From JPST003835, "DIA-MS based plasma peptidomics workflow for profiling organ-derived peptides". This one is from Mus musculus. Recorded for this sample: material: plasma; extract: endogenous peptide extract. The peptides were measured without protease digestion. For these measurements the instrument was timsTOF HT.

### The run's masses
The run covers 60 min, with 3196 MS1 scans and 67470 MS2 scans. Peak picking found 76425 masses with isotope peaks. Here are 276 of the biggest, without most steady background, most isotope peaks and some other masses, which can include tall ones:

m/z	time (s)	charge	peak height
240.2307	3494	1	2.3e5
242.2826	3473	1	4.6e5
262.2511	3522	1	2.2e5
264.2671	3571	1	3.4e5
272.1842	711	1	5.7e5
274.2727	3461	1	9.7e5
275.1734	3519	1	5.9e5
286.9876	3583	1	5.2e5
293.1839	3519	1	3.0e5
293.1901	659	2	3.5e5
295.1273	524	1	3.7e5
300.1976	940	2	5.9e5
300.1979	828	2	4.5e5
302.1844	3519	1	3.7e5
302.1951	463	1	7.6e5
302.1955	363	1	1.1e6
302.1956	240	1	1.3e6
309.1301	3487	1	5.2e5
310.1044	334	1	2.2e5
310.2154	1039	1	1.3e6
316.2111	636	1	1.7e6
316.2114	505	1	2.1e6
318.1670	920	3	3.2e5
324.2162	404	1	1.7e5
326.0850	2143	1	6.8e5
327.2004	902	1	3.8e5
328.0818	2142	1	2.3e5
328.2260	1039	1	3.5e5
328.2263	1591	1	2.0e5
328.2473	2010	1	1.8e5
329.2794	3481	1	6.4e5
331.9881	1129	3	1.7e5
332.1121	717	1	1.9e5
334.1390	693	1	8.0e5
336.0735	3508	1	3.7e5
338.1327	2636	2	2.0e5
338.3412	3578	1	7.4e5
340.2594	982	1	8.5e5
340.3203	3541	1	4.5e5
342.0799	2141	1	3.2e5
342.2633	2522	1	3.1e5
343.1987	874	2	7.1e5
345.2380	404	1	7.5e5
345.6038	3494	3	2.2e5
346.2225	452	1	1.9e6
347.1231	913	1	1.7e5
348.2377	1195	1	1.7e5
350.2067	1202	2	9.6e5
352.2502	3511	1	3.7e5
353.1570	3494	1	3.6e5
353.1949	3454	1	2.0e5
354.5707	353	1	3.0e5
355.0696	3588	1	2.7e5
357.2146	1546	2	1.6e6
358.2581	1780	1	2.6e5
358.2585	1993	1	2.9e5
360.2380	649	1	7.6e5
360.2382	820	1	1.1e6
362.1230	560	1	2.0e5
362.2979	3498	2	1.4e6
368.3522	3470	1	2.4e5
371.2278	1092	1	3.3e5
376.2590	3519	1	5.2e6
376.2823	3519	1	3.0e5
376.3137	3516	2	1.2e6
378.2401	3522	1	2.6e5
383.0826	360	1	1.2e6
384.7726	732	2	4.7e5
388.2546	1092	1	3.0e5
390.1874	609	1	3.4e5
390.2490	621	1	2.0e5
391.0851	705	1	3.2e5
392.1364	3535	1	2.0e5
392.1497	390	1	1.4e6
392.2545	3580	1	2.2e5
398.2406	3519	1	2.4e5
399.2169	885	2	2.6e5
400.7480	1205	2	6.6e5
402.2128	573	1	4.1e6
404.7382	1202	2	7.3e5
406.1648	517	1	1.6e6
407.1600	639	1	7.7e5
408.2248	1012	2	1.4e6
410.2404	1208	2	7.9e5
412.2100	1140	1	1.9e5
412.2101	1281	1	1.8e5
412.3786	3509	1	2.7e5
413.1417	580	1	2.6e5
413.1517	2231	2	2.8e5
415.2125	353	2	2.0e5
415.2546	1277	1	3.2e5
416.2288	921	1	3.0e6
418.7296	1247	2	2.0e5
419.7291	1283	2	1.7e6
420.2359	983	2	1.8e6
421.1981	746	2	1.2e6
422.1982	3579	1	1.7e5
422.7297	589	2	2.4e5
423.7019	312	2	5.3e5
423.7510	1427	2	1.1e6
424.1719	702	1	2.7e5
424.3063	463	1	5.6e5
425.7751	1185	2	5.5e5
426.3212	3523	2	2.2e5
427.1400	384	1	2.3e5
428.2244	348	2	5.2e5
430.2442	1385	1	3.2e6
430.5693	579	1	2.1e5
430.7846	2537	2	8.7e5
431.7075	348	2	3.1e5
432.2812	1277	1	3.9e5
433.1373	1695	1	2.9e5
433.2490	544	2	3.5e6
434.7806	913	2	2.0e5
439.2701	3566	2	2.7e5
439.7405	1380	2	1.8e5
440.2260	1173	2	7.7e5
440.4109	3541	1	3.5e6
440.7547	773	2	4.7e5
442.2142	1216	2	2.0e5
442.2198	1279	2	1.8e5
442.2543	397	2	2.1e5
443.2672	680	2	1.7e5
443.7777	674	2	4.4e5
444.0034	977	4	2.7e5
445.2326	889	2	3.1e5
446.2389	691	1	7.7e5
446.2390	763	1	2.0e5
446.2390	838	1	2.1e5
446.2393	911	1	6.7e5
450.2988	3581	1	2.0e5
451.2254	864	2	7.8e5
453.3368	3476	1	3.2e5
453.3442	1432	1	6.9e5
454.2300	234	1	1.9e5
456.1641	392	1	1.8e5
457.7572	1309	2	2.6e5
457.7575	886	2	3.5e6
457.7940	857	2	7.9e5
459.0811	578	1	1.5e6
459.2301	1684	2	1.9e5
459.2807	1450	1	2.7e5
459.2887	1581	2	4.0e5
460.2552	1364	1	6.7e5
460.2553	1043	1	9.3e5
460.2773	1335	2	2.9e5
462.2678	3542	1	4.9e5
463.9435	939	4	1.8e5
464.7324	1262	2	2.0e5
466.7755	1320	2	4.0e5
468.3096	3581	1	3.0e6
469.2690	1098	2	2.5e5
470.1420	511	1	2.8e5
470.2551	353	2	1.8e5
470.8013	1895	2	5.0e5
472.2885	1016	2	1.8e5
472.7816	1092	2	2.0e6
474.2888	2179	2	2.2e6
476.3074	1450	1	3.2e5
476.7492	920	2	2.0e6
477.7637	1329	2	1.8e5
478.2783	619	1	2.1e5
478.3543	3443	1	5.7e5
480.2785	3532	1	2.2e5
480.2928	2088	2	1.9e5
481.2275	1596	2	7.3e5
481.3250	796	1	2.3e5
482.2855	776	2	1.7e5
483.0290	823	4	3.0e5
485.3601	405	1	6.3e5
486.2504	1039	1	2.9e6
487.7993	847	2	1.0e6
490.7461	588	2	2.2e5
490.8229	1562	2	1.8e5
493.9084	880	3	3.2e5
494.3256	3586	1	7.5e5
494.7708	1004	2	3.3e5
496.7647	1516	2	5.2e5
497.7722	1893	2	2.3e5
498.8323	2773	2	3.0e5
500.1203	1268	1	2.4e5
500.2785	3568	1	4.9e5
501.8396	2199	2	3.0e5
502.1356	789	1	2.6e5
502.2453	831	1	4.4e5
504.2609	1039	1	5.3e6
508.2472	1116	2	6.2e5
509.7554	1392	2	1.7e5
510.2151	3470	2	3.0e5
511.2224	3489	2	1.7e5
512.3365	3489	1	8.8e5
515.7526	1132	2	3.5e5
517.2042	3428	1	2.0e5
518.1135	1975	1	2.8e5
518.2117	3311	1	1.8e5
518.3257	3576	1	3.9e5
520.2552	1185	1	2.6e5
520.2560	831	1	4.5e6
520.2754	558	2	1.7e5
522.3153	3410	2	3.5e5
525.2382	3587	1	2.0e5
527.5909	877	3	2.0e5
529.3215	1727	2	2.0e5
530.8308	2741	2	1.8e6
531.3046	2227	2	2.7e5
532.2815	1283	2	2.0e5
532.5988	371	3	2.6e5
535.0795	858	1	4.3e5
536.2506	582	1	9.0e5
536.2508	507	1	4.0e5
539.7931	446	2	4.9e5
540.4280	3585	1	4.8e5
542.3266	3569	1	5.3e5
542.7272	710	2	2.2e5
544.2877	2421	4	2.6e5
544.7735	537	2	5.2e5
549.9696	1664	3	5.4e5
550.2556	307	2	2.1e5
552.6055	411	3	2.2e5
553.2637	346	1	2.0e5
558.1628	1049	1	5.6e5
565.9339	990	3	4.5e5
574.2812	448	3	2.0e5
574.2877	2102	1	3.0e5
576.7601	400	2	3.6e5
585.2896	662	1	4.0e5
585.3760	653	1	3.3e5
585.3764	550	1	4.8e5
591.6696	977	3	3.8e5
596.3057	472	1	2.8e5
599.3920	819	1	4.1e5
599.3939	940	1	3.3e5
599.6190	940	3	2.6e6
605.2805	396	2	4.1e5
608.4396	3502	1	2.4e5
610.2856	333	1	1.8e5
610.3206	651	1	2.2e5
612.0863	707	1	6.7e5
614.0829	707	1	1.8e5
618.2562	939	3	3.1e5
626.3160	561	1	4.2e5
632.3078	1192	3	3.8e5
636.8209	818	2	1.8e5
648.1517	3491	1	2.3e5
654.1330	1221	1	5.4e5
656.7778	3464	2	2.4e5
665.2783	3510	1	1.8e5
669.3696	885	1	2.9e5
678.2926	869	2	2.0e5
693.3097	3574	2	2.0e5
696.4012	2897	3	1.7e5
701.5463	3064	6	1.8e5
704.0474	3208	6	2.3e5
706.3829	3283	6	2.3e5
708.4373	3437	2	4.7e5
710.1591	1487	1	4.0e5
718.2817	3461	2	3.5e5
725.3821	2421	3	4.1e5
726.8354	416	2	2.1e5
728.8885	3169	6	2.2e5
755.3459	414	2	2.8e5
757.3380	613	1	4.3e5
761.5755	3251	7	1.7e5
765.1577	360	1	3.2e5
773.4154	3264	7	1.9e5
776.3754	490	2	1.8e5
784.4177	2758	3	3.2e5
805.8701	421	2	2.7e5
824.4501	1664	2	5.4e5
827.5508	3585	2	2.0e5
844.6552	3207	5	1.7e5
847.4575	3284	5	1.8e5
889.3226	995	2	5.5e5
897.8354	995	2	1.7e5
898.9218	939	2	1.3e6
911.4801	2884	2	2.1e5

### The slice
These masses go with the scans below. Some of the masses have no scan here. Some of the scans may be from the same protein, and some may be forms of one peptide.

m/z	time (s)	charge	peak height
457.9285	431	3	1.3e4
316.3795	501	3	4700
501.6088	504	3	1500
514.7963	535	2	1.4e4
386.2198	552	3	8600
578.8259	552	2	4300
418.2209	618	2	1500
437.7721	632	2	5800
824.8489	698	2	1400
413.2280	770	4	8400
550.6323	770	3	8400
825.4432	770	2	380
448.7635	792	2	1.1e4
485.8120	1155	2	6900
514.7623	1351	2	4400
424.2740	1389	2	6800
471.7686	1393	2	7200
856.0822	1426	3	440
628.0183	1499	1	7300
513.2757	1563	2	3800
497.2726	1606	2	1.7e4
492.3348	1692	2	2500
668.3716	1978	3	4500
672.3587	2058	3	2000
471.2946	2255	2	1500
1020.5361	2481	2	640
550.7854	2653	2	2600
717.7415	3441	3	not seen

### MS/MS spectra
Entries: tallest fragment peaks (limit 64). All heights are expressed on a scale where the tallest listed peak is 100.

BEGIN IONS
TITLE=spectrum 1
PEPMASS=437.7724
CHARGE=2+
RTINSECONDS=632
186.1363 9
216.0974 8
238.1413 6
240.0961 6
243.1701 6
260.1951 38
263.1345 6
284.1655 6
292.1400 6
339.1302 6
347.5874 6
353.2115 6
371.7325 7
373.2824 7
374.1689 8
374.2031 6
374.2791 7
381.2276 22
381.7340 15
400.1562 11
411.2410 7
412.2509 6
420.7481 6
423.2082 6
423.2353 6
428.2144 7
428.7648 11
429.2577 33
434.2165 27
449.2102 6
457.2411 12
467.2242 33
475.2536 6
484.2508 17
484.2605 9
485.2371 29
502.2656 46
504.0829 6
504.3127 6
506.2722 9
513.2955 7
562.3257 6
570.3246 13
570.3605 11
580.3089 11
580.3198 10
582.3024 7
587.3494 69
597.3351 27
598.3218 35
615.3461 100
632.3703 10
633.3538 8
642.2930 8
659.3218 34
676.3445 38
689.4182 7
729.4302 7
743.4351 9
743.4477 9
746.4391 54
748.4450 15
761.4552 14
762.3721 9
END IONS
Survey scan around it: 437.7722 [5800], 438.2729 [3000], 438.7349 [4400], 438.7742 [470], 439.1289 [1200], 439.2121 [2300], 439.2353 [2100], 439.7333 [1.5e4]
Peptide: KGTSQIKL
Probability correct: 70%
Alternative assignments: KGTQSLKI [25%]
More than one sequence is compatible with the scan.
Protein: Methionine aminopeptidase 1 (Metap1, Q8BP48), if the peptide is right
Matched peaks for the first candidate: 260.20 [y2] | 373.28 [y3] | 689.42 [y6] | 746.44 [y7] | 374.20 [b4] | 502.27 [b5] | 615.35 [b6] | 743.44 [b7] | 243.17 [y2-17] | 570.36 [y5-18] | 484.25 [b5-18] | 485.24 [b5-17] | 597.34 [b6-18] | 598.32 [b6-17] | 587.35 [a6] | 428.76 [prec-18^2] | 429.26 [prec-17^2] | 216.10 [int(SQ)] | 374.17 [int(GTSQ)]

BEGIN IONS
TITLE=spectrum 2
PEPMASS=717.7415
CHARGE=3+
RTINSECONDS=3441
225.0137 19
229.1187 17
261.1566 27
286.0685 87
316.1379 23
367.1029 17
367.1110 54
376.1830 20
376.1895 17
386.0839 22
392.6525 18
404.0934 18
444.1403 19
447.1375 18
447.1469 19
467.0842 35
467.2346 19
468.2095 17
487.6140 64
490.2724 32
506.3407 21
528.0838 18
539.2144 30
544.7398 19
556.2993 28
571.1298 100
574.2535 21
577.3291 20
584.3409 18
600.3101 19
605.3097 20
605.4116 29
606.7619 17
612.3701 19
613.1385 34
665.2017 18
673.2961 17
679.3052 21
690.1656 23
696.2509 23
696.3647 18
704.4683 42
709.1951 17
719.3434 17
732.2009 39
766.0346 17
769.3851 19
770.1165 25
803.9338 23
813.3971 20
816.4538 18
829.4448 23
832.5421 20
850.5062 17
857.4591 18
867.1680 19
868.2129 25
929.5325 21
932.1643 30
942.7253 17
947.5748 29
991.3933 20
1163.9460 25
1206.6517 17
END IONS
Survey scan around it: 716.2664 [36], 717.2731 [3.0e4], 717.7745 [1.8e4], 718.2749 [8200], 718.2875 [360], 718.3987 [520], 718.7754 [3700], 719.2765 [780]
Peptide: LFDLLDVLEFNQVVIFVK
Probability correct: 90%
Protein: ATP-dependent RNA helicase DDX39A (Ddx39a, Q8VDW0) (or a close relative)
Matched peaks: 506.34 [y4] | 605.41 [y5] | 704.47 [y6] | 832.54 [y7] | 261.16 [b2] | 376.19 [b3] | 816.45 [b7] | 929.53 [b8] | 584.34 [b5-18]

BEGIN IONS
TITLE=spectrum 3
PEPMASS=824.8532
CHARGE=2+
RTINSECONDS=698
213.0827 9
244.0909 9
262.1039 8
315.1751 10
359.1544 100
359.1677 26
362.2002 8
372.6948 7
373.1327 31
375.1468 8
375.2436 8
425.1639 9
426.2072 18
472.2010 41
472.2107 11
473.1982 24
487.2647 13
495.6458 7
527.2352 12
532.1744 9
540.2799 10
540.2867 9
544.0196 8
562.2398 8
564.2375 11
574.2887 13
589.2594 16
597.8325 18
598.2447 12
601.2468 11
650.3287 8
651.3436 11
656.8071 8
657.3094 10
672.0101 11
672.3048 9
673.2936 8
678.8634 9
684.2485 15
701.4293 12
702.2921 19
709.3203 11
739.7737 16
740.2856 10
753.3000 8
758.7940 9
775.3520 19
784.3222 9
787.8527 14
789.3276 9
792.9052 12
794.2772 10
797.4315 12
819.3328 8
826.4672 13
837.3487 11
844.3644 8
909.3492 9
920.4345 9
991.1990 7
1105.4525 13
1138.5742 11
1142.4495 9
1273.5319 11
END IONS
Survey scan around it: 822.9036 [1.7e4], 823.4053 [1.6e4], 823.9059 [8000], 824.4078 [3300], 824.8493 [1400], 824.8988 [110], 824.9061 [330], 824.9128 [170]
Peptide: [Acetyl]-SNEVETSTTNGQPDQ
Probability correct: 99%
Protein: Disabled homolog 2 (Dab2, P98078)
Matched peaks: 262.10 [y2] | 359.15 [y3] | 244.09 [b2] | 373.13 [b3] | 472.20 [b4] | 601.25 [b5] | 702.29 [b6] | 789.33 [b7] | 1105.45 [b10] | 1273.53 [b12-17]

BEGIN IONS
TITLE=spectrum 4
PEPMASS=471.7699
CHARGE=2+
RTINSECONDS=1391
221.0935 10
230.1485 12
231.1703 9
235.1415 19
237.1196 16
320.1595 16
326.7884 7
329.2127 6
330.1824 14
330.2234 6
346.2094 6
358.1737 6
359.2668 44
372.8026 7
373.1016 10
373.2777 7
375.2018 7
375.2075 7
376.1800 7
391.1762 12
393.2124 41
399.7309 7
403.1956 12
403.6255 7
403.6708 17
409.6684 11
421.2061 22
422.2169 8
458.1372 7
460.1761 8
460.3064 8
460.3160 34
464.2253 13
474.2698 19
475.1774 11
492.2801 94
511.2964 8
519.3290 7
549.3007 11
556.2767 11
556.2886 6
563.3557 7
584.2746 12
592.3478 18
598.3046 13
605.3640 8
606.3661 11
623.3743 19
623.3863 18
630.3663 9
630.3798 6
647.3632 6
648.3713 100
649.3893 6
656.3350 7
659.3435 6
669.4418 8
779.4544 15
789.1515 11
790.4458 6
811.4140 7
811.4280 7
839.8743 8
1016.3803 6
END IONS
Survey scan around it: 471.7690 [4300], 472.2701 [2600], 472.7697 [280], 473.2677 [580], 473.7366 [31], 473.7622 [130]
Peptide: YGVYTKVI
Probability correct: 99%
Protein: Mannan-binding lectin serine protease 2 (Masp2, Q91WP0)
Matched peaks: 231.17 [y2] | 359.27 [y3] | 460.32 [y4] | 623.37 [y5] | 779.45 [y7] | 221.09 [b2] | 320.16 [b3] | 584.27 [b5] | 811.43 [b7] | 605.36 [y5-18] | 556.28 [a5]

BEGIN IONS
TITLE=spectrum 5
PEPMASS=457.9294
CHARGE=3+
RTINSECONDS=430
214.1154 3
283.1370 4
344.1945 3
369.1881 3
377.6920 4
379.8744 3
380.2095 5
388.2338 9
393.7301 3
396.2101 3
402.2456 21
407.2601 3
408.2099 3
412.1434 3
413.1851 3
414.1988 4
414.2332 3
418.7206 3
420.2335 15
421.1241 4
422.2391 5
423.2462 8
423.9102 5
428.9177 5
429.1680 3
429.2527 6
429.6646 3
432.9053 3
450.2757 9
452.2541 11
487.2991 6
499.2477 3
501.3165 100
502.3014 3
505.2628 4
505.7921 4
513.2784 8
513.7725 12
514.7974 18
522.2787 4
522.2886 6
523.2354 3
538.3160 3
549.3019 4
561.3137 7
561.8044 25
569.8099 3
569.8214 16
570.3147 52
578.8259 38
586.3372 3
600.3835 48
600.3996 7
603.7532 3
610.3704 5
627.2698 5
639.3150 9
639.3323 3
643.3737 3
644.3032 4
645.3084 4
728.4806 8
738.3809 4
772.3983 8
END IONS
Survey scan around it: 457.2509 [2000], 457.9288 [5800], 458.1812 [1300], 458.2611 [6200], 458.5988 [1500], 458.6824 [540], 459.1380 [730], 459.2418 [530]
Peptide: SKQEGNKVVNRL
Probability correct: 99%
Protein: Osteocalcin (Bglap, P86546) (or a close relative)
Matched peaks: 402.25 [y3] | 501.32 [y4] | 600.38 [y5] | 728.48 [y6] | 450.28 [y8^2] | 514.80 [y9^2] | 578.83 [y10^2] | 428.92 [y11^3] | 344.19 [b3] | 644.30 [b6] | 772.40 [b7] | 505.79 [y9-18^2] | 569.82 [y10-18^2] | 570.31 [y10-17^2] | 627.27 [b6-17] | 452.25 [prec-17^3] | 429.25 [y11^3 isotope]

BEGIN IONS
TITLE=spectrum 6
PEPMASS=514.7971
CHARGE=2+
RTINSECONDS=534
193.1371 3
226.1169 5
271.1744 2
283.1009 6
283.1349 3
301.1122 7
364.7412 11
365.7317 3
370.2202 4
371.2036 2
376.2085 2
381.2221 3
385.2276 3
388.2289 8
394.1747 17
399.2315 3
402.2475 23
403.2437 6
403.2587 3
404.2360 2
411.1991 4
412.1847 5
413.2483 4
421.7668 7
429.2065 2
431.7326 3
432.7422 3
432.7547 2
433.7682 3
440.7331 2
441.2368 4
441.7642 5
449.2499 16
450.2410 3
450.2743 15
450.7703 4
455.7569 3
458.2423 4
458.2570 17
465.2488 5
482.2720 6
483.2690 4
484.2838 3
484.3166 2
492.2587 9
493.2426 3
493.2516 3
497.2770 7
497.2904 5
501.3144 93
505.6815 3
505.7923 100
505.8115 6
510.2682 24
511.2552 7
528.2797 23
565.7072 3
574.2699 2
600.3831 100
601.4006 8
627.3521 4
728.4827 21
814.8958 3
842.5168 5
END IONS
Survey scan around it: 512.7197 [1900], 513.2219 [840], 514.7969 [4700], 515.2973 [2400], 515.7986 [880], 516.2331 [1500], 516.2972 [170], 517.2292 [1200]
Relative to scan 5, this peptide measures about 343.19 Da lighter. Recurring here: scan 5's y3, y4, y5, y6 and y8^2. Shifted by that mass: scan 5's b6 to 301.11 (b3 here), b7 to 429.21 (b4 here).
Peptide: EGNKVVNRL
Probability correct: 99%
Protein: Osteocalcin (Bglap, P86546) (or a close relative)
Matched peaks: 402.25 [y3] | 501.31 [y4] | 600.38 [y5] | 728.48 [y6] | 364.74 [y6^2] | 842.52 [y7] | 421.77 [y7^2] | 450.27 [y8^2] | 301.11 [b3] | 429.21 [b4] | 528.28 [b5] | 627.35 [b6] | 371.20 [b7^2] | 449.25 [b8^2] | 271.17 [y2-17] | 484.28 [y4-17] | 413.25 [y7-17^2] | 441.76 [y8-17^2] | 283.10 [b3-18] | 411.20 [b4-18] | 412.18 [b4-17] | 510.27 [b5-18] | 511.26 [b5-17] | 440.73 [b8-17^2] | 505.79 [prec-18^2] | 370.22 [int(VNR)]

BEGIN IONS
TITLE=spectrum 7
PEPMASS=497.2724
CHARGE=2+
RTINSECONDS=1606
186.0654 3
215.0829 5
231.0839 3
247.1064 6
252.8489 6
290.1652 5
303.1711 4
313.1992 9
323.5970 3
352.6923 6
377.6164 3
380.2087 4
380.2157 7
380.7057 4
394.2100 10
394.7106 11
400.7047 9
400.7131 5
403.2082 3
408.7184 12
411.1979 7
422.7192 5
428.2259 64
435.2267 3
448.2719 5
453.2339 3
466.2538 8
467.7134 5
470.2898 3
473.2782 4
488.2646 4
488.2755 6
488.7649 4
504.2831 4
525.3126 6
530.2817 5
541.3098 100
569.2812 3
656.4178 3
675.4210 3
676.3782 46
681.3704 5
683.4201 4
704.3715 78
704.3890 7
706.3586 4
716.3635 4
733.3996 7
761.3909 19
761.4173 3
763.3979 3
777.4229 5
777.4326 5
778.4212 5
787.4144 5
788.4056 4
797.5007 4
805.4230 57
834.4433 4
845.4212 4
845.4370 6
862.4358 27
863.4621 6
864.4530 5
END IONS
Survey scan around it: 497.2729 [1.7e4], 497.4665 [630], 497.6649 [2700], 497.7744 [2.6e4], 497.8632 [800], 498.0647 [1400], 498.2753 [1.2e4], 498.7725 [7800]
Peptide: RGVDIYTGL
Probability correct: 99%
Protein: Aminoacylase-1 (Acy1, Q99JW2)
Matched peaks: 453.23 [y4] | 313.20 [b3] | 428.23 [b4] | 541.31 [b5] | 704.37 [b6] | 352.69 [b6^2] | 805.42 [b7] | 403.21 [b7^2] | 862.44 [b8] | 435.23 [y4-18] | 411.20 [b4-17] | 787.41 [b7-18] | 788.41 [b7-17] | 394.21 [b7-18^2] | 845.42 [b8-17] | 422.72 [b8-18^2] | 676.38 [a6] | 777.42 [a7] | 834.44 [a8] | 488.26 [prec-18^2] | 488.76 [prec-17^2]

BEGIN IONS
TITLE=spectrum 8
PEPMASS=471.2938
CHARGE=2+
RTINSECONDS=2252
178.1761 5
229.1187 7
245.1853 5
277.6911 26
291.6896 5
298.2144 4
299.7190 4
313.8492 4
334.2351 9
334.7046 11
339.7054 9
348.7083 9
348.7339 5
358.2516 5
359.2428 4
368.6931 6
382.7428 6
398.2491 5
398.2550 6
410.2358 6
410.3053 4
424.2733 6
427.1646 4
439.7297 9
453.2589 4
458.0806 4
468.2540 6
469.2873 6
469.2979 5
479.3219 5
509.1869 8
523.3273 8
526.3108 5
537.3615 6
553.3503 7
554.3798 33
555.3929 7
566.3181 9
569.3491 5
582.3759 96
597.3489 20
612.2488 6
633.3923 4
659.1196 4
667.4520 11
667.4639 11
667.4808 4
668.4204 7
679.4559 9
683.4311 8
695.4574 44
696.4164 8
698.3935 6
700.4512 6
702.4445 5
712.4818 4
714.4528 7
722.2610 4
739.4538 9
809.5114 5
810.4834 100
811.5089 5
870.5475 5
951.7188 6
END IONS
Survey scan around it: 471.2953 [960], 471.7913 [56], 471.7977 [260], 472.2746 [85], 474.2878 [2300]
Peptide: AGIRALIDL
Probability correct: 75%
Alternative assignments: IRQALLDI [20%]
More than one sequence is compatible with the scan.
Protein: Transmembrane protein 82 (Tmem82, Q8R115), if the peptide is right
Matched peaks for the first candidate: 870.55 [y8] | 398.25 [b4] | 469.29 [b5] | 582.38 [b6] | 291.69 [b6^2] | 695.46 [b7] | 810.48 [b8] | 229.12 [y2-18] | 398.26 [y7-18^2] | 554.38 [a6] | 667.46 [a7] | 298.21 [int(ALI)]

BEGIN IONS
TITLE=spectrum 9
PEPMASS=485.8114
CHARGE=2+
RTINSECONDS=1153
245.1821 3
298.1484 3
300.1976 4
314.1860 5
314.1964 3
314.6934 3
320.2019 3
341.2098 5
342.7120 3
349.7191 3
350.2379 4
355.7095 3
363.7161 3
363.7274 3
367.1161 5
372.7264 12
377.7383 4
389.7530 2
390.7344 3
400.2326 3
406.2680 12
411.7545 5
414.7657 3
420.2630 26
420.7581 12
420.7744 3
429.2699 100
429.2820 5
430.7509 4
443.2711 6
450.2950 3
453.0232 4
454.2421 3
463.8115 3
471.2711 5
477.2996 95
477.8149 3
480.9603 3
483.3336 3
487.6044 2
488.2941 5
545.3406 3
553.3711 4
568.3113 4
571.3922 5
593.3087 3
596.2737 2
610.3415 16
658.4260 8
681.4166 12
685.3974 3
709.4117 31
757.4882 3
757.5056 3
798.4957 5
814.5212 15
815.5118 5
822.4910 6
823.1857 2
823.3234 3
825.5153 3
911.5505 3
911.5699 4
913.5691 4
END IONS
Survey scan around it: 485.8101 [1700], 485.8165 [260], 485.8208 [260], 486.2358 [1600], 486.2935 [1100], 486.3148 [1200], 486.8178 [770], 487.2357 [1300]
Peptide: RGVSARVLL
Probability correct: 99%
Protein: Ferredoxin-2, mitochondrial (Fdx2, Q9CPW2)
Matched peaks: 245.18 [y2] | 571.39 [y5] | 658.43 [y6] | 757.49 [y7] | 814.52 [y8] | 400.23 [b4] | 471.27 [b5] | 314.19 [b6^2] | 363.73 [b7^2] | 420.26 [b8^2] | 483.33 [y4-17] | 454.24 [b5-17] | 610.34 [b6-17] | 709.41 [b7-17] | 822.49 [b8-17] | 411.75 [b8-17^2] | 443.27 [a5] | 477.30 [prec-17^2]

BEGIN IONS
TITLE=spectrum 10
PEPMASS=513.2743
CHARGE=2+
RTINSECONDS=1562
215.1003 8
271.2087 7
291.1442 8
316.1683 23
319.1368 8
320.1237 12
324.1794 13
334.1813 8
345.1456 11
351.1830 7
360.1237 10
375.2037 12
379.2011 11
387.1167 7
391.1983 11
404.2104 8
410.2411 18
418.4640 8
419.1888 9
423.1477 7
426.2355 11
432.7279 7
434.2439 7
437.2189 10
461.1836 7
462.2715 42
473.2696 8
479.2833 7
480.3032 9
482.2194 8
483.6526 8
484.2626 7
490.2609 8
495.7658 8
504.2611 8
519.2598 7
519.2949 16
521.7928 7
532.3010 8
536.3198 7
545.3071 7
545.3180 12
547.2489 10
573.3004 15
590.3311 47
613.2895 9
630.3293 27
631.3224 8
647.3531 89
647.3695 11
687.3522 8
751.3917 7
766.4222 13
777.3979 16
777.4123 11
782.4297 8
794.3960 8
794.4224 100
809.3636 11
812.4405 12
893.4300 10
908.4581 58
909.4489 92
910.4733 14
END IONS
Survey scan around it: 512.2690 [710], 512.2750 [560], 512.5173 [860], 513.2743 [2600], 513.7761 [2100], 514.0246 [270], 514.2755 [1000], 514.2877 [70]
Peptide: KGLYQGFNV
Probability correct: 98%
Protein: ADP/ATP translocase 2 (Slc25a5, P51881)
Matched peaks: 379.20 [y3] | 462.27 [b4] | 590.33 [b5] | 647.35 [b6] | 324.18 [b6^2] | 794.42 [b7] | 908.46 [b8] | 215.10 [y2-17] | 419.19 [y4-17] | 547.25 [y5-17] | 573.30 [b5-17] | 630.33 [b6-17] | 777.40 [b7-17] | 766.42 [a7]

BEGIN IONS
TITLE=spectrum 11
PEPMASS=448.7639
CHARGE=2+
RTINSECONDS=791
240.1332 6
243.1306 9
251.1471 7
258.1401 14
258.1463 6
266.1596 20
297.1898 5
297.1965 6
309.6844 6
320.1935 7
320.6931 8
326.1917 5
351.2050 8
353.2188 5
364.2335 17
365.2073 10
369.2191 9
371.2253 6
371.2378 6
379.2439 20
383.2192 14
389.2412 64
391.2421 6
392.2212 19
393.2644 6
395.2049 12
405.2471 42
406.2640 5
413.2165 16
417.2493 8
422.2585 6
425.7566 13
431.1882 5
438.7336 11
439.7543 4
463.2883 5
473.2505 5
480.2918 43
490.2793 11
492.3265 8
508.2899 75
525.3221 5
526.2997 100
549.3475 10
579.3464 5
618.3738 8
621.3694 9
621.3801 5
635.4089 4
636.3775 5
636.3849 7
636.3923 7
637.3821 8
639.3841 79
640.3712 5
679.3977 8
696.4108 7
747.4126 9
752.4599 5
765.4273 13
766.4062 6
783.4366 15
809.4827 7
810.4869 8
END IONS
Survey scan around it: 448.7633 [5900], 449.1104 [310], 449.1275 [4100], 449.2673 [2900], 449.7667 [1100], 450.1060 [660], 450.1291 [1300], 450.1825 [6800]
Peptide: EKLHKEI
Probability correct: 70%
Alternative assignments: SGLLHKEL [15%]
More than one sequence is compatible with the scan.
Matched peaks for the first candidate: 389.24 [y3] | 526.30 [y4] | 639.38 [y5] | 320.19 [y5^2] | 258.15 [b2] | 508.29 [b4] | 636.38 [b5] | 765.43 [b6] | 383.22 [b6^2] | 621.37 [y5-18] | 240.13 [b2-18] | 353.22 [b3-18] | 490.28 [b4-18] | 618.37 [b5-18] | 747.41 [b6-18] | 480.29 [a4] | 266.16 [int(HK)] | 379.24 [int(KLH)] | 395.20 [int(HKE)]

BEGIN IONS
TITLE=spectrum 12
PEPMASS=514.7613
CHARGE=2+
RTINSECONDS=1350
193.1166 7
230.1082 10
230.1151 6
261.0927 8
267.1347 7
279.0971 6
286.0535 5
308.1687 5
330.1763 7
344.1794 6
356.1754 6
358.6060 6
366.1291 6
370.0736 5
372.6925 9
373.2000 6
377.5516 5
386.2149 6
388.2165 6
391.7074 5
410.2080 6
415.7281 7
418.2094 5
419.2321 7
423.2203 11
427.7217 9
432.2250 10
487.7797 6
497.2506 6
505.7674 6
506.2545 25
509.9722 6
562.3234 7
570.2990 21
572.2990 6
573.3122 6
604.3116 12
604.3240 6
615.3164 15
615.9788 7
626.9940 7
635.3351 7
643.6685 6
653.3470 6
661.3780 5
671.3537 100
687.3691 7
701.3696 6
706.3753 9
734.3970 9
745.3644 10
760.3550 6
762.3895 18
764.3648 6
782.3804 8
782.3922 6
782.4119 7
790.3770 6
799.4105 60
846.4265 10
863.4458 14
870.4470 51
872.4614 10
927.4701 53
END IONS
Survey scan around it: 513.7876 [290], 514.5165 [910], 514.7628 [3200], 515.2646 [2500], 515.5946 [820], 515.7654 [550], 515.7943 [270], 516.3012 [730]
Peptide: TGAQTRFTF
Probability correct: 99%
Protein: Bridge-like lipid transfer protein family member 1 (Bltp1, A2AAE1)
Matched peaks: 267.13 [y2] | 570.30 [y4] | 671.35 [y5] | 799.41 [y6] | 870.45 [y7] | 927.47 [y8] | 230.12 [b3] | 615.32 [b6] | 308.17 [b6^2] | 762.39 [b7] | 863.45 [b8] | 432.23 [b8^2] | 653.35 [y5-18] | 782.38 [y6-17] | 745.36 [b7-17] | 372.69 [b7-18^2] | 846.43 [b8-17] | 423.22 [b8-18^2] | 734.40 [a7] | 506.25 [prec-17^2] | 386.21 [int(QTR)]

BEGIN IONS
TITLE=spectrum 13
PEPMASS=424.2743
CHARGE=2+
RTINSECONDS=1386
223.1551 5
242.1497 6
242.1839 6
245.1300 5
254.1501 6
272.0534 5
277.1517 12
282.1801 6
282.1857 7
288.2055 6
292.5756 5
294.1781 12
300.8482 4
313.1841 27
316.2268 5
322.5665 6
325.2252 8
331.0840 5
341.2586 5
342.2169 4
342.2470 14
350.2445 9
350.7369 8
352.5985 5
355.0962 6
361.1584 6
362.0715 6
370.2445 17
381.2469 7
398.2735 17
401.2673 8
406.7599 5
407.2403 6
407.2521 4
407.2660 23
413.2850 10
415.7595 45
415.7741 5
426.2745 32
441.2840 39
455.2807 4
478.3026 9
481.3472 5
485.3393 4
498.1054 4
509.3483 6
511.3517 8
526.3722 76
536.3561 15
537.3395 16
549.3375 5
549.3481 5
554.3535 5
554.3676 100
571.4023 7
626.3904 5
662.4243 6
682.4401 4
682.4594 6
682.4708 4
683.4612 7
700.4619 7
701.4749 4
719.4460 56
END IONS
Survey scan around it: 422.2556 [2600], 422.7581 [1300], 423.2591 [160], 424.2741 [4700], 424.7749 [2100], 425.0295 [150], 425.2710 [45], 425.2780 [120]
Peptide: KGLAALKF
Probability correct: 99%
Protein: Trifunctional purine biosynthetic protein adenosine-3 (Gart, Q64737)
Matched peaks: 294.18 [y2] | 407.27 [y3] | 478.30 [y4] | 549.34 [y5] | 662.42 [y6] | 719.45 [y7] | 370.24 [b4] | 441.28 [b5] | 554.37 [b6] | 682.46 [b7] | 277.15 [y2-17] | 282.18 [b3-17] | 536.36 [b6-18] | 537.34 [b6-17] | 413.29 [a5] | 526.37 [a6] | 415.76 [prec-17^2] | 242.15 [int(GLA)]

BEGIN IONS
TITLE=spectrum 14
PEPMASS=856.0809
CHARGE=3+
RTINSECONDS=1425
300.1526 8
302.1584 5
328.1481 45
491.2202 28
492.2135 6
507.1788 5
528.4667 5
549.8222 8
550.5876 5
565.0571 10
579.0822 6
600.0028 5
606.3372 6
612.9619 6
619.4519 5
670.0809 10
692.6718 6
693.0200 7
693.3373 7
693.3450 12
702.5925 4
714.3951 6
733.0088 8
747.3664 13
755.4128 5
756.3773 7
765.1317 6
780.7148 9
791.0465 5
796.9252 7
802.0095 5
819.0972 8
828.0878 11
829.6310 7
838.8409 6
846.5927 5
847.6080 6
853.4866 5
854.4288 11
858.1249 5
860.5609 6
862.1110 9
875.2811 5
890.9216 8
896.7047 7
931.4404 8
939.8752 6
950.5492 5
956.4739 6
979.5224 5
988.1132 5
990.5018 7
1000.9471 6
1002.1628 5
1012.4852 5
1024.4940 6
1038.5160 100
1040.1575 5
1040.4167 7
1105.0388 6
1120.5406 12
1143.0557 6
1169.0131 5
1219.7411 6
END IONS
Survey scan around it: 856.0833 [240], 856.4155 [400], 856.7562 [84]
Peptide: [Acetyl]-ADVYPANDSTASQDVANRFARKGA
Probability correct: 60%
Protein: Protein kinase C alpha type (Prkca, P20444), if the peptide is right
Matched peaks: 1038.52 [y20^2] | 328.15 [b3] | 491.22 [b4] | 300.15 [a3]

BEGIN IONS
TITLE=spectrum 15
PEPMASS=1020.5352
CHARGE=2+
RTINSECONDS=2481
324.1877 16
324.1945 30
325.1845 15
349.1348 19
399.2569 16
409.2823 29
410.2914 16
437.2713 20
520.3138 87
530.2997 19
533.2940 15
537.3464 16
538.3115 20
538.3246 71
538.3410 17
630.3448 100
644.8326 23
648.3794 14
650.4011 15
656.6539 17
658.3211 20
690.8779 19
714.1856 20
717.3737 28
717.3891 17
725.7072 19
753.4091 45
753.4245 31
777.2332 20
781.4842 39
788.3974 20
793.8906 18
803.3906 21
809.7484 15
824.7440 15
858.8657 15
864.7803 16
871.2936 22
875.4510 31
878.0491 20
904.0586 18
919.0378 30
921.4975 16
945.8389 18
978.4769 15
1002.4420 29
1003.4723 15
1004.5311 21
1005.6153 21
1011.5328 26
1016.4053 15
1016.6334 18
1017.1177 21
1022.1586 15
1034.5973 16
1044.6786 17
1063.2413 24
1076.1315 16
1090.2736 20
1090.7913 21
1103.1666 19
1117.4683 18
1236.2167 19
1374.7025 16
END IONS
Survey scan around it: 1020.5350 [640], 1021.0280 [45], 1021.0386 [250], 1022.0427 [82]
Peptide: [Gln->pyro-Glu]-QIVLTQSPAIMSASPGEKVT
Probability correct: 50%
Alternative assignments: [Gln->pyro-Glu]-QIVLTQSPALMSASPGEKVT [50%]
The I/L forms fit the peaks equally well.
Protein: Imunoglobulin gamma-3 kappa chain (Q811C3)
Matched peaks for the first candidate: 533.29 [y5] | 630.34 [y6] | 717.37 [y7] | 875.45 [y9] | 1374.70 [y14] | 324.19 [b3] | 437.27 [b4] | 538.32 [b5] | 753.41 [b7] | 921.50 [b9] | 1034.60 [b10] | 793.89 [y16-17^2] | 520.31 [b5-18] | 648.38 [b6-18] | 409.28 [a4] | 1011.53 [prec-18^2]

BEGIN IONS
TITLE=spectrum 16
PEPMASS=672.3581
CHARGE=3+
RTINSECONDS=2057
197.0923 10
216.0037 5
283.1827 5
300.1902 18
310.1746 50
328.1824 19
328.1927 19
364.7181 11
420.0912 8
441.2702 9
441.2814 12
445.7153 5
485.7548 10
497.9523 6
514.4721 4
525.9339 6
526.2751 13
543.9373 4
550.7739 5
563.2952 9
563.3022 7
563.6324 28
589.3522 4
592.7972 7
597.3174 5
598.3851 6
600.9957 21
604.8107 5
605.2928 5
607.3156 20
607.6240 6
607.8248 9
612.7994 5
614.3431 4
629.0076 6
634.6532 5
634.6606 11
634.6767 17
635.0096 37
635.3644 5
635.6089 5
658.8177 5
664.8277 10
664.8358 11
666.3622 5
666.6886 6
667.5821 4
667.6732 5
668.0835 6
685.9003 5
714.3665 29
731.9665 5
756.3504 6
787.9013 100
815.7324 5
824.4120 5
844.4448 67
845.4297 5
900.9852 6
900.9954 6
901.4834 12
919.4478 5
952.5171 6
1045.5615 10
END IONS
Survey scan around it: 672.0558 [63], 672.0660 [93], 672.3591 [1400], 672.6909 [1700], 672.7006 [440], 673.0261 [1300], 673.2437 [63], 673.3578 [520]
Peptide: [Acetyl]-ATLIFVDKDNEEPGRRL
Probability correct: 99%
Protein: Securin (Pttg1, Q9CQJ7)
Matched peaks: 598.39 [y5] | 485.75 [y8^2] | 607.32 [y10^2] | 664.83 [y11^2] | 714.37 [y12^2] | 787.90 [y13^2] | 844.44 [y14^2] | 563.30 [y14^3] | 900.99 [y15^2] | 601.00 [y15^3] | 634.68 [y16^3] | 328.18 [b3] | 441.27 [b4] | 1045.56 [b9] | 197.09 [b2-18] | 310.17 [b3-18] | 300.19 [a3] | 666.36 [prec-18^3] | 666.69 [prec-17^3] | 635.01 [y16^3 isotope] | 901.48 [y15^2 isotope]

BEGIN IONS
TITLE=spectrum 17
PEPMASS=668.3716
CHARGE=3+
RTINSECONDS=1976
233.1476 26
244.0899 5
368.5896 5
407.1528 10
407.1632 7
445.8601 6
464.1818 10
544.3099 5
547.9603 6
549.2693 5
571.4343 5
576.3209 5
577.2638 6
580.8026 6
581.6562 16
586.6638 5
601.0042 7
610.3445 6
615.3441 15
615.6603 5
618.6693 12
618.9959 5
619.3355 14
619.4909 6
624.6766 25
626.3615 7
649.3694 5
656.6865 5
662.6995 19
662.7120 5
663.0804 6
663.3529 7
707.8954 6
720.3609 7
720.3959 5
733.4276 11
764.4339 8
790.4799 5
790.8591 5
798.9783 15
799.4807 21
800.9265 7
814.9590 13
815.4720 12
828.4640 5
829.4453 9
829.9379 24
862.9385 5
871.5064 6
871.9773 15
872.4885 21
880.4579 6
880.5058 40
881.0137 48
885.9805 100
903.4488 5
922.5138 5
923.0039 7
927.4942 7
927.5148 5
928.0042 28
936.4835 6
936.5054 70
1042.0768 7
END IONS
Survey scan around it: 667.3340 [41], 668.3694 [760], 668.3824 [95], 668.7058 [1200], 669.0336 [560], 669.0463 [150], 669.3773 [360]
Peptide: DQYGLKTAYKRIYGITI
Probability correct: 99%
Protein: Osteocalcin (Bglap, P86546) (or a close relative)
Matched peaks: 233.15 [y2] | 798.98 [y14^2] | 880.51 [y15^2] | 244.09 [b2] | 407.15 [b3] | 464.18 [b4] | 577.26 [b5] | 800.93 [b13^2] | 829.45 [b14^2] | 885.98 [b15^2] | 936.51 [b16^2] | 871.51 [y15-18^2] | 927.49 [b16-18^2] | 928.00 [b16-17^2] | 549.27 [a5] | 662.70 [prec-17^3] | 799.48 [y14^2 isotope] | 881.01 [y15^2 isotope]

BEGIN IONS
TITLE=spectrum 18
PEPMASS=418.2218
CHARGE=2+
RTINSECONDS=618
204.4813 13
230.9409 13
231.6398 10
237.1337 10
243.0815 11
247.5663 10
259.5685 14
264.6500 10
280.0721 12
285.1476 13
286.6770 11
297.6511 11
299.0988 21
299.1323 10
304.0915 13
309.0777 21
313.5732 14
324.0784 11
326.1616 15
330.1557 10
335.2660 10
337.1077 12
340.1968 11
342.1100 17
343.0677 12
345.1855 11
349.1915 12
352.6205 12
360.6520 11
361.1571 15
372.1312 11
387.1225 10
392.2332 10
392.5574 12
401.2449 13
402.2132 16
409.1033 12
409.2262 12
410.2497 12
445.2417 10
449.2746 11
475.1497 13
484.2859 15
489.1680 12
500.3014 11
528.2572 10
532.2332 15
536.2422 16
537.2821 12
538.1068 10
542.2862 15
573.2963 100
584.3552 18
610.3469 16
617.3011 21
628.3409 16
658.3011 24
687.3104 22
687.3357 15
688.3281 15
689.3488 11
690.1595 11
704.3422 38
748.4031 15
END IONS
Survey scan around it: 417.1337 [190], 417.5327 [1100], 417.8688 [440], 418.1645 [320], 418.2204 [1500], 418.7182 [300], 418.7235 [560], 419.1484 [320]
Peptide: SGAKTQMI
Probability correct: 70%
Alternative assignments: SELRSML [5%]
More than one sequence is compatible with the scan.
Protein: DNA-directed RNA polymerase subunit (Polr3a, B2RXC6), if the peptide is right
Matched peaks for the first candidate: 748.40 [y7] | 445.24 [b5] | 573.30 [b6] | 704.34 [b7] | 687.31 [b7-17]

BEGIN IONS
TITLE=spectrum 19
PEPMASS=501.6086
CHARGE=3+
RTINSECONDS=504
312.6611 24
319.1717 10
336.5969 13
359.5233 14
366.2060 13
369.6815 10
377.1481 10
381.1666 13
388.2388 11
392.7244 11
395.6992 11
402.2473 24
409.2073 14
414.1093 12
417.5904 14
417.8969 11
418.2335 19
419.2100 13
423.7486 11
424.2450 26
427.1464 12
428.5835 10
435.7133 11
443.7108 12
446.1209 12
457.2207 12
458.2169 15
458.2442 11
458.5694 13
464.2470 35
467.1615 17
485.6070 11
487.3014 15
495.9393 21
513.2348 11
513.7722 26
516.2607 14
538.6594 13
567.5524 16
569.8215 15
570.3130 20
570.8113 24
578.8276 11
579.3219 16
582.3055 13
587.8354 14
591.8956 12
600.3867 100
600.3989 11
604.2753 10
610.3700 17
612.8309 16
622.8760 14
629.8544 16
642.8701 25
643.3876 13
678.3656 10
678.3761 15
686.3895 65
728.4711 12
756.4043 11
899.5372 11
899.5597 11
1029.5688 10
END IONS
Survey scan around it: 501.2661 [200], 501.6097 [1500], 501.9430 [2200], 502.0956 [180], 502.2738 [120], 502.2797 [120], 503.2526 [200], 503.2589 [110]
Relative to scan 5, the neutral mass is about 131.04 Da heavier. The peaks in common include that scan's y3, y5, y6 and y10^2.
Peptide: MSKQEGNKVVNRL
Probability correct: 99%
Protein: Osteocalcin (Bglap, P86546) (or a close relative)
Matched peaks: 402.25 [y3] | 600.39 [y5] | 728.47 [y6] | 899.54 [y8] | 578.83 [y10^2] | 642.87 [y11^2] | 686.39 [y12^2] | 604.28 [b5] | 569.82 [y10-18^2] | 570.31 [y10-17^2] | 457.22 [b4-18] | 443.71 [b8-17^2] | 495.94 [prec-17^3] | 570.81 [y10-17^2 isotope]

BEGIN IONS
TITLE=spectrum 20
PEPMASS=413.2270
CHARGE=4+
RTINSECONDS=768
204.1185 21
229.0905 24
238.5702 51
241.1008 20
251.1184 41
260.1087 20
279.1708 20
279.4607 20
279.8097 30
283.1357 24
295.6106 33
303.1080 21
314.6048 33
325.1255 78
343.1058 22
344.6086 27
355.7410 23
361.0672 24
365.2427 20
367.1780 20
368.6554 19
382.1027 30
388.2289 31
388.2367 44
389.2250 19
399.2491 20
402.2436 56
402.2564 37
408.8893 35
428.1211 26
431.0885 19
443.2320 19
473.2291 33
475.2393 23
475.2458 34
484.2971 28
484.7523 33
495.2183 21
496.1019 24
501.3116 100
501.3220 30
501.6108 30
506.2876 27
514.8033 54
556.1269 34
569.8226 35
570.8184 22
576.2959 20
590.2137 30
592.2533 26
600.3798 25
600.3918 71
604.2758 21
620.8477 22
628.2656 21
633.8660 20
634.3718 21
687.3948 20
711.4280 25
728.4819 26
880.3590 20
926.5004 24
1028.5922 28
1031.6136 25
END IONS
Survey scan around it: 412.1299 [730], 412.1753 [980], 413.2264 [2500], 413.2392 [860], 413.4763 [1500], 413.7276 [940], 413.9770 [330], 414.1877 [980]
Relative to scan 19, this peptide measures about 147.07 Da heavier. Shared peaks include scan 19's y3, y5 and y6.
Peptide: FMSKQEGNKVVNRL
Probability correct: 90%
Protein: Osteocalcin (Bglap, P86546) (or a close relative)
Matched peaks: 402.24 [y3] | 501.31 [y4] | 600.38 [y5] | 728.48 [y6] | 1028.59 [y9] | 514.80 [y9^2] | 501.61 [y13^3] | 484.30 [y4-17] | 506.29 [y9-17^2] | 569.82 [y10-18^2] | 633.87 [y11-18^2] | 634.37 [y11-17^2] | 251.12 [a2] | 475.24 [int(MSKQ)]

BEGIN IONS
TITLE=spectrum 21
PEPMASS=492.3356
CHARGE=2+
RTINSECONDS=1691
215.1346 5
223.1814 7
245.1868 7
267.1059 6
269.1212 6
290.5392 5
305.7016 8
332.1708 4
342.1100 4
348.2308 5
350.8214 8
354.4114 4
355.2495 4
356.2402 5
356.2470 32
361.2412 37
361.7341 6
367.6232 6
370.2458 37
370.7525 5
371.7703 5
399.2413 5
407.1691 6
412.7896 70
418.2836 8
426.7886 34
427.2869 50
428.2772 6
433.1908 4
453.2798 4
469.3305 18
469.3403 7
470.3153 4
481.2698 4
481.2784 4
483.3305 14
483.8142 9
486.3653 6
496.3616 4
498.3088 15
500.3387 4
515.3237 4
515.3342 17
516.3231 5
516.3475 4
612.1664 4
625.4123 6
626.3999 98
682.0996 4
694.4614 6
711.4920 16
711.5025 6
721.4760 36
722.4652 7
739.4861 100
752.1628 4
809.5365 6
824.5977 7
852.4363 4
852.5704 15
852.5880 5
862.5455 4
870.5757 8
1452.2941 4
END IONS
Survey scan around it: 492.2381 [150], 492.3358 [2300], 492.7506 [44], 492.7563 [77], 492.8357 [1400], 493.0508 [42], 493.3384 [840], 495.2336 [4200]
Peptide: IERVKLLL
Probability correct: 99%
Protein: ADP/ATP translocase 2 (Slc25a5, P51881) (or a close relative)
Matched peaks: 245.19 [y2] | 486.37 [y4] | 870.58 [y7] | 498.31 [b4] | 626.40 [b5] | 739.49 [b6] | 370.25 [b6^2] | 852.57 [b7] | 426.79 [b7^2] | 469.34 [y4-17] | 481.28 [b4-17] | 721.48 [b6-18] | 722.47 [b6-17] | 361.24 [b6-18^2] | 361.73 [b6-17^2] | 711.49 [a6] | 483.33 [prec-18^2]

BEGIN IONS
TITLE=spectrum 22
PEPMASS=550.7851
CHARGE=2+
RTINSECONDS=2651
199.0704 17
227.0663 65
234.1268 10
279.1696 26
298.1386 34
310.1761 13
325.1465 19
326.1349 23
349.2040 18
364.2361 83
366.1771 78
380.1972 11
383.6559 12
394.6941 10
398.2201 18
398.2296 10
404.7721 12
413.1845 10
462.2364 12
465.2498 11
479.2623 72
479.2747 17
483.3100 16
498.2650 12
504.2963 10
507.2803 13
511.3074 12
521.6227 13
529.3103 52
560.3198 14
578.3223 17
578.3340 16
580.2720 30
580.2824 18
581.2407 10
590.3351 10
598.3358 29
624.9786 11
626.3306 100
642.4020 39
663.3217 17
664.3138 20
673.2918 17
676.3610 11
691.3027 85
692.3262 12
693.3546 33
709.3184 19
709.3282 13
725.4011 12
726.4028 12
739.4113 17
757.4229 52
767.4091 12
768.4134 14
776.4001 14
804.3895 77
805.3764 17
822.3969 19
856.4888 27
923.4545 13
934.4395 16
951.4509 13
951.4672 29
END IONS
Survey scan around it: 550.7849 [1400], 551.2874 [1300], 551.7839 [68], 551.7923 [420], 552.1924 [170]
Peptide: EDVDLHLFL
Probability correct: 99%
Protein: Bridge-like lipid transfer protein family member 1 (Bltp1, A2AAE1)
Matched peaks: 279.17 [y2] | 529.31 [y4] | 642.40 [y5] | 757.42 [y6] | 856.49 [y7] | 709.32 [b6] | 822.40 [b7] | 739.41 [y6-18] | 227.07 [b2-18] | 326.13 [b3-18] | 691.30 [b6-18] | 804.39 [b7-18] | 951.45 [b8-18] | 364.24 [int(LHL)] | 366.18 [int(DLH)] | 398.22 [int(HLF)] | 479.26 [int(DLHL)]

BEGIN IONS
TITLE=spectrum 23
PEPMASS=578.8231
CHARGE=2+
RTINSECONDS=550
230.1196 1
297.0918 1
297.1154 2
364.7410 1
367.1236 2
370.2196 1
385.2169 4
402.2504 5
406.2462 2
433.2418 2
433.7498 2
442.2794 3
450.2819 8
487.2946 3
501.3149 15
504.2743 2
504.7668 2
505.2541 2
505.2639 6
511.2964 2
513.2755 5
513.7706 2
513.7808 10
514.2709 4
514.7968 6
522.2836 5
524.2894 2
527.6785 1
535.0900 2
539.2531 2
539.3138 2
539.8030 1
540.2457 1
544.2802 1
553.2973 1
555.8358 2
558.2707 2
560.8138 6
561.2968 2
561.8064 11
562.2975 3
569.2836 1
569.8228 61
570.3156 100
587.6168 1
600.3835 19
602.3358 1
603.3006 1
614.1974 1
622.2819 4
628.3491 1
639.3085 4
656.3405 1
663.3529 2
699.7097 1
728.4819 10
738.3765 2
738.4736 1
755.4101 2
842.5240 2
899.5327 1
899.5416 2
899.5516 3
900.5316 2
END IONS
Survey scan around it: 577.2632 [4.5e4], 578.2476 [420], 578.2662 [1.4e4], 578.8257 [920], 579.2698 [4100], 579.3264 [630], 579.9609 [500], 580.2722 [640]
Relative to scan 6, this peptide measures about 128.05 Da heavier. Recurring here: that scan's y3, y4, y5, y6, y6^2, y7 and y8^2. Shifted by that mass, divided by the ion's charge: scan 6's b5 to 656.34 (b6 here), b6 to 755.41 (b7 here), b8^2 to 513.28 (b9^2 here).
Peptide: QEGNKVVNRL
Probability correct: 99%
Protein: Osteocalcin (Bglap, P86546) (or a close relative)
Matched peaks: 402.25 [y3] | 501.31 [y4] | 600.38 [y5] | 728.48 [y6] | 364.74 [y6^2] | 842.52 [y7] | 899.54 [y8] | 450.28 [y8^2] | 514.80 [y9^2] | 656.34 [b6] | 755.41 [b7] | 513.28 [b9^2] | 385.22 [y3-17] | 297.12 [b3-18] | 539.25 [b5-18] | 540.25 [b5-17] | 639.31 [b6-17] | 738.38 [b7-17] | 504.27 [b9-18^2] | 504.77 [b9-17^2] | 569.82 [prec-18^2] | 570.32 [prec-17^2] | 370.22 [int(VNR)]

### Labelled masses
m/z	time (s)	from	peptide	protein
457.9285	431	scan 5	SKQEGNKVVNRL	Bglap (or a close relative)
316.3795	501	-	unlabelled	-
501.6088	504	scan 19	MSKQEGNKVVNRL	Bglap (or a close relative)
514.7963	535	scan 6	EGNKVVNRL	Bglap (or a close relative)
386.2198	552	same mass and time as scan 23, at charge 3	QEGNKVVNRL	Bglap (or a close relative)
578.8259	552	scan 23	QEGNKVVNRL	Bglap (or a close relative)
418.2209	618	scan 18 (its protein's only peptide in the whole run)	SGAKTQMI (uncertain)	Polr3a, if the peptide is right (rests on one peptide)
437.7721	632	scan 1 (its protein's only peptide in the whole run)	KGTSQIKL (uncertain)	Metap1, if the peptide is right (rests on one peptide)
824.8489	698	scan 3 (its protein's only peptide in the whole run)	[Acetyl]-SNEVETSTTNGQPDQ	Dab2 (rests on one peptide)
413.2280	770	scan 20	FMSKQEGNKVVNRL	Bglap (or a close relative)
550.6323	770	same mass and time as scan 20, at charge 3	FMSKQEGNKVVNRL	Bglap (or a close relative)
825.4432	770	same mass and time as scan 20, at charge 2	FMSKQEGNKVVNRL	Bglap (or a close relative)
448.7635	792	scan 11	EKLHKEI (uncertain)	-
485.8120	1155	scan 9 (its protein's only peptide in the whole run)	RGVSARVLL	Fdx2 (rests on one peptide)
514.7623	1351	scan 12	TGAQTRFTF	Bltp1
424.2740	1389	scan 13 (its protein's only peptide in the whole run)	KGLAALKF	Gart (rests on one peptide)
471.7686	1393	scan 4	YGVYTKVI	Masp2
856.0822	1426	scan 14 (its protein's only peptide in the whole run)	[Acetyl]-ADVYPANDSTASQDVANRFARKGA (uncertain)	Prkca, if the peptide is right (rests on one peptide)
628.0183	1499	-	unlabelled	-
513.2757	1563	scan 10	KGLYQGFNV	Slc25a5
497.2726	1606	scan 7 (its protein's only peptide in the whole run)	RGVDIYTGL	Acy1 (rests on one peptide)
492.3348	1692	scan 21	IERVKLLL	Slc25a5 (or a close relative)
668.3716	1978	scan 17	DQYGLKTAYKRIYGITI	Bglap (or a close relative)
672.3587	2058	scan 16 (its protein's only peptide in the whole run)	[Acetyl]-ATLIFVDKDNEEPGRRL	Pttg1 (rests on one peptide)
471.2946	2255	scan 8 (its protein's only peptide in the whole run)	AGIRALIDL (uncertain)	Tmem82, if the peptide is right (rests on one peptide)
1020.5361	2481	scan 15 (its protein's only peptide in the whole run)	[Gln->pyro-Glu]-QIVLTQSPAIMSASPGEKVT (I or L uncertain)	Imunoglobulin gamma-3 kappa chain (Q811C3) (rests on one peptide)
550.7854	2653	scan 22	EDVDLHLFL	Bltp1
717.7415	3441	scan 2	LFDLLDVLEFNQVVIFVK	Ddx39a (or a close relative)

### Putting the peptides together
- Scans 5, 6, 17, 19, 20 and 23: 6 peptides of Osteocalcin (Bglap, P86546). These scans cover residues 34-47 and 79-95 of its 95 residues. Each could also come from a close relative.
- Scans 10 and 21: 2 peptides of ADP/ATP translocase 2 (Slc25a5, P51881). These scans cover residues 29-36 and 171-179 of its 298 residues. 1 of the peptides could also come from a close relative.
- Scans 12 and 22: 2 peptides of Bridge-like lipid transfer protein family member 1 (Bltp1, A2AAE1). These scans cover residues 586-594 and 3012-3020 of its 5005 residues.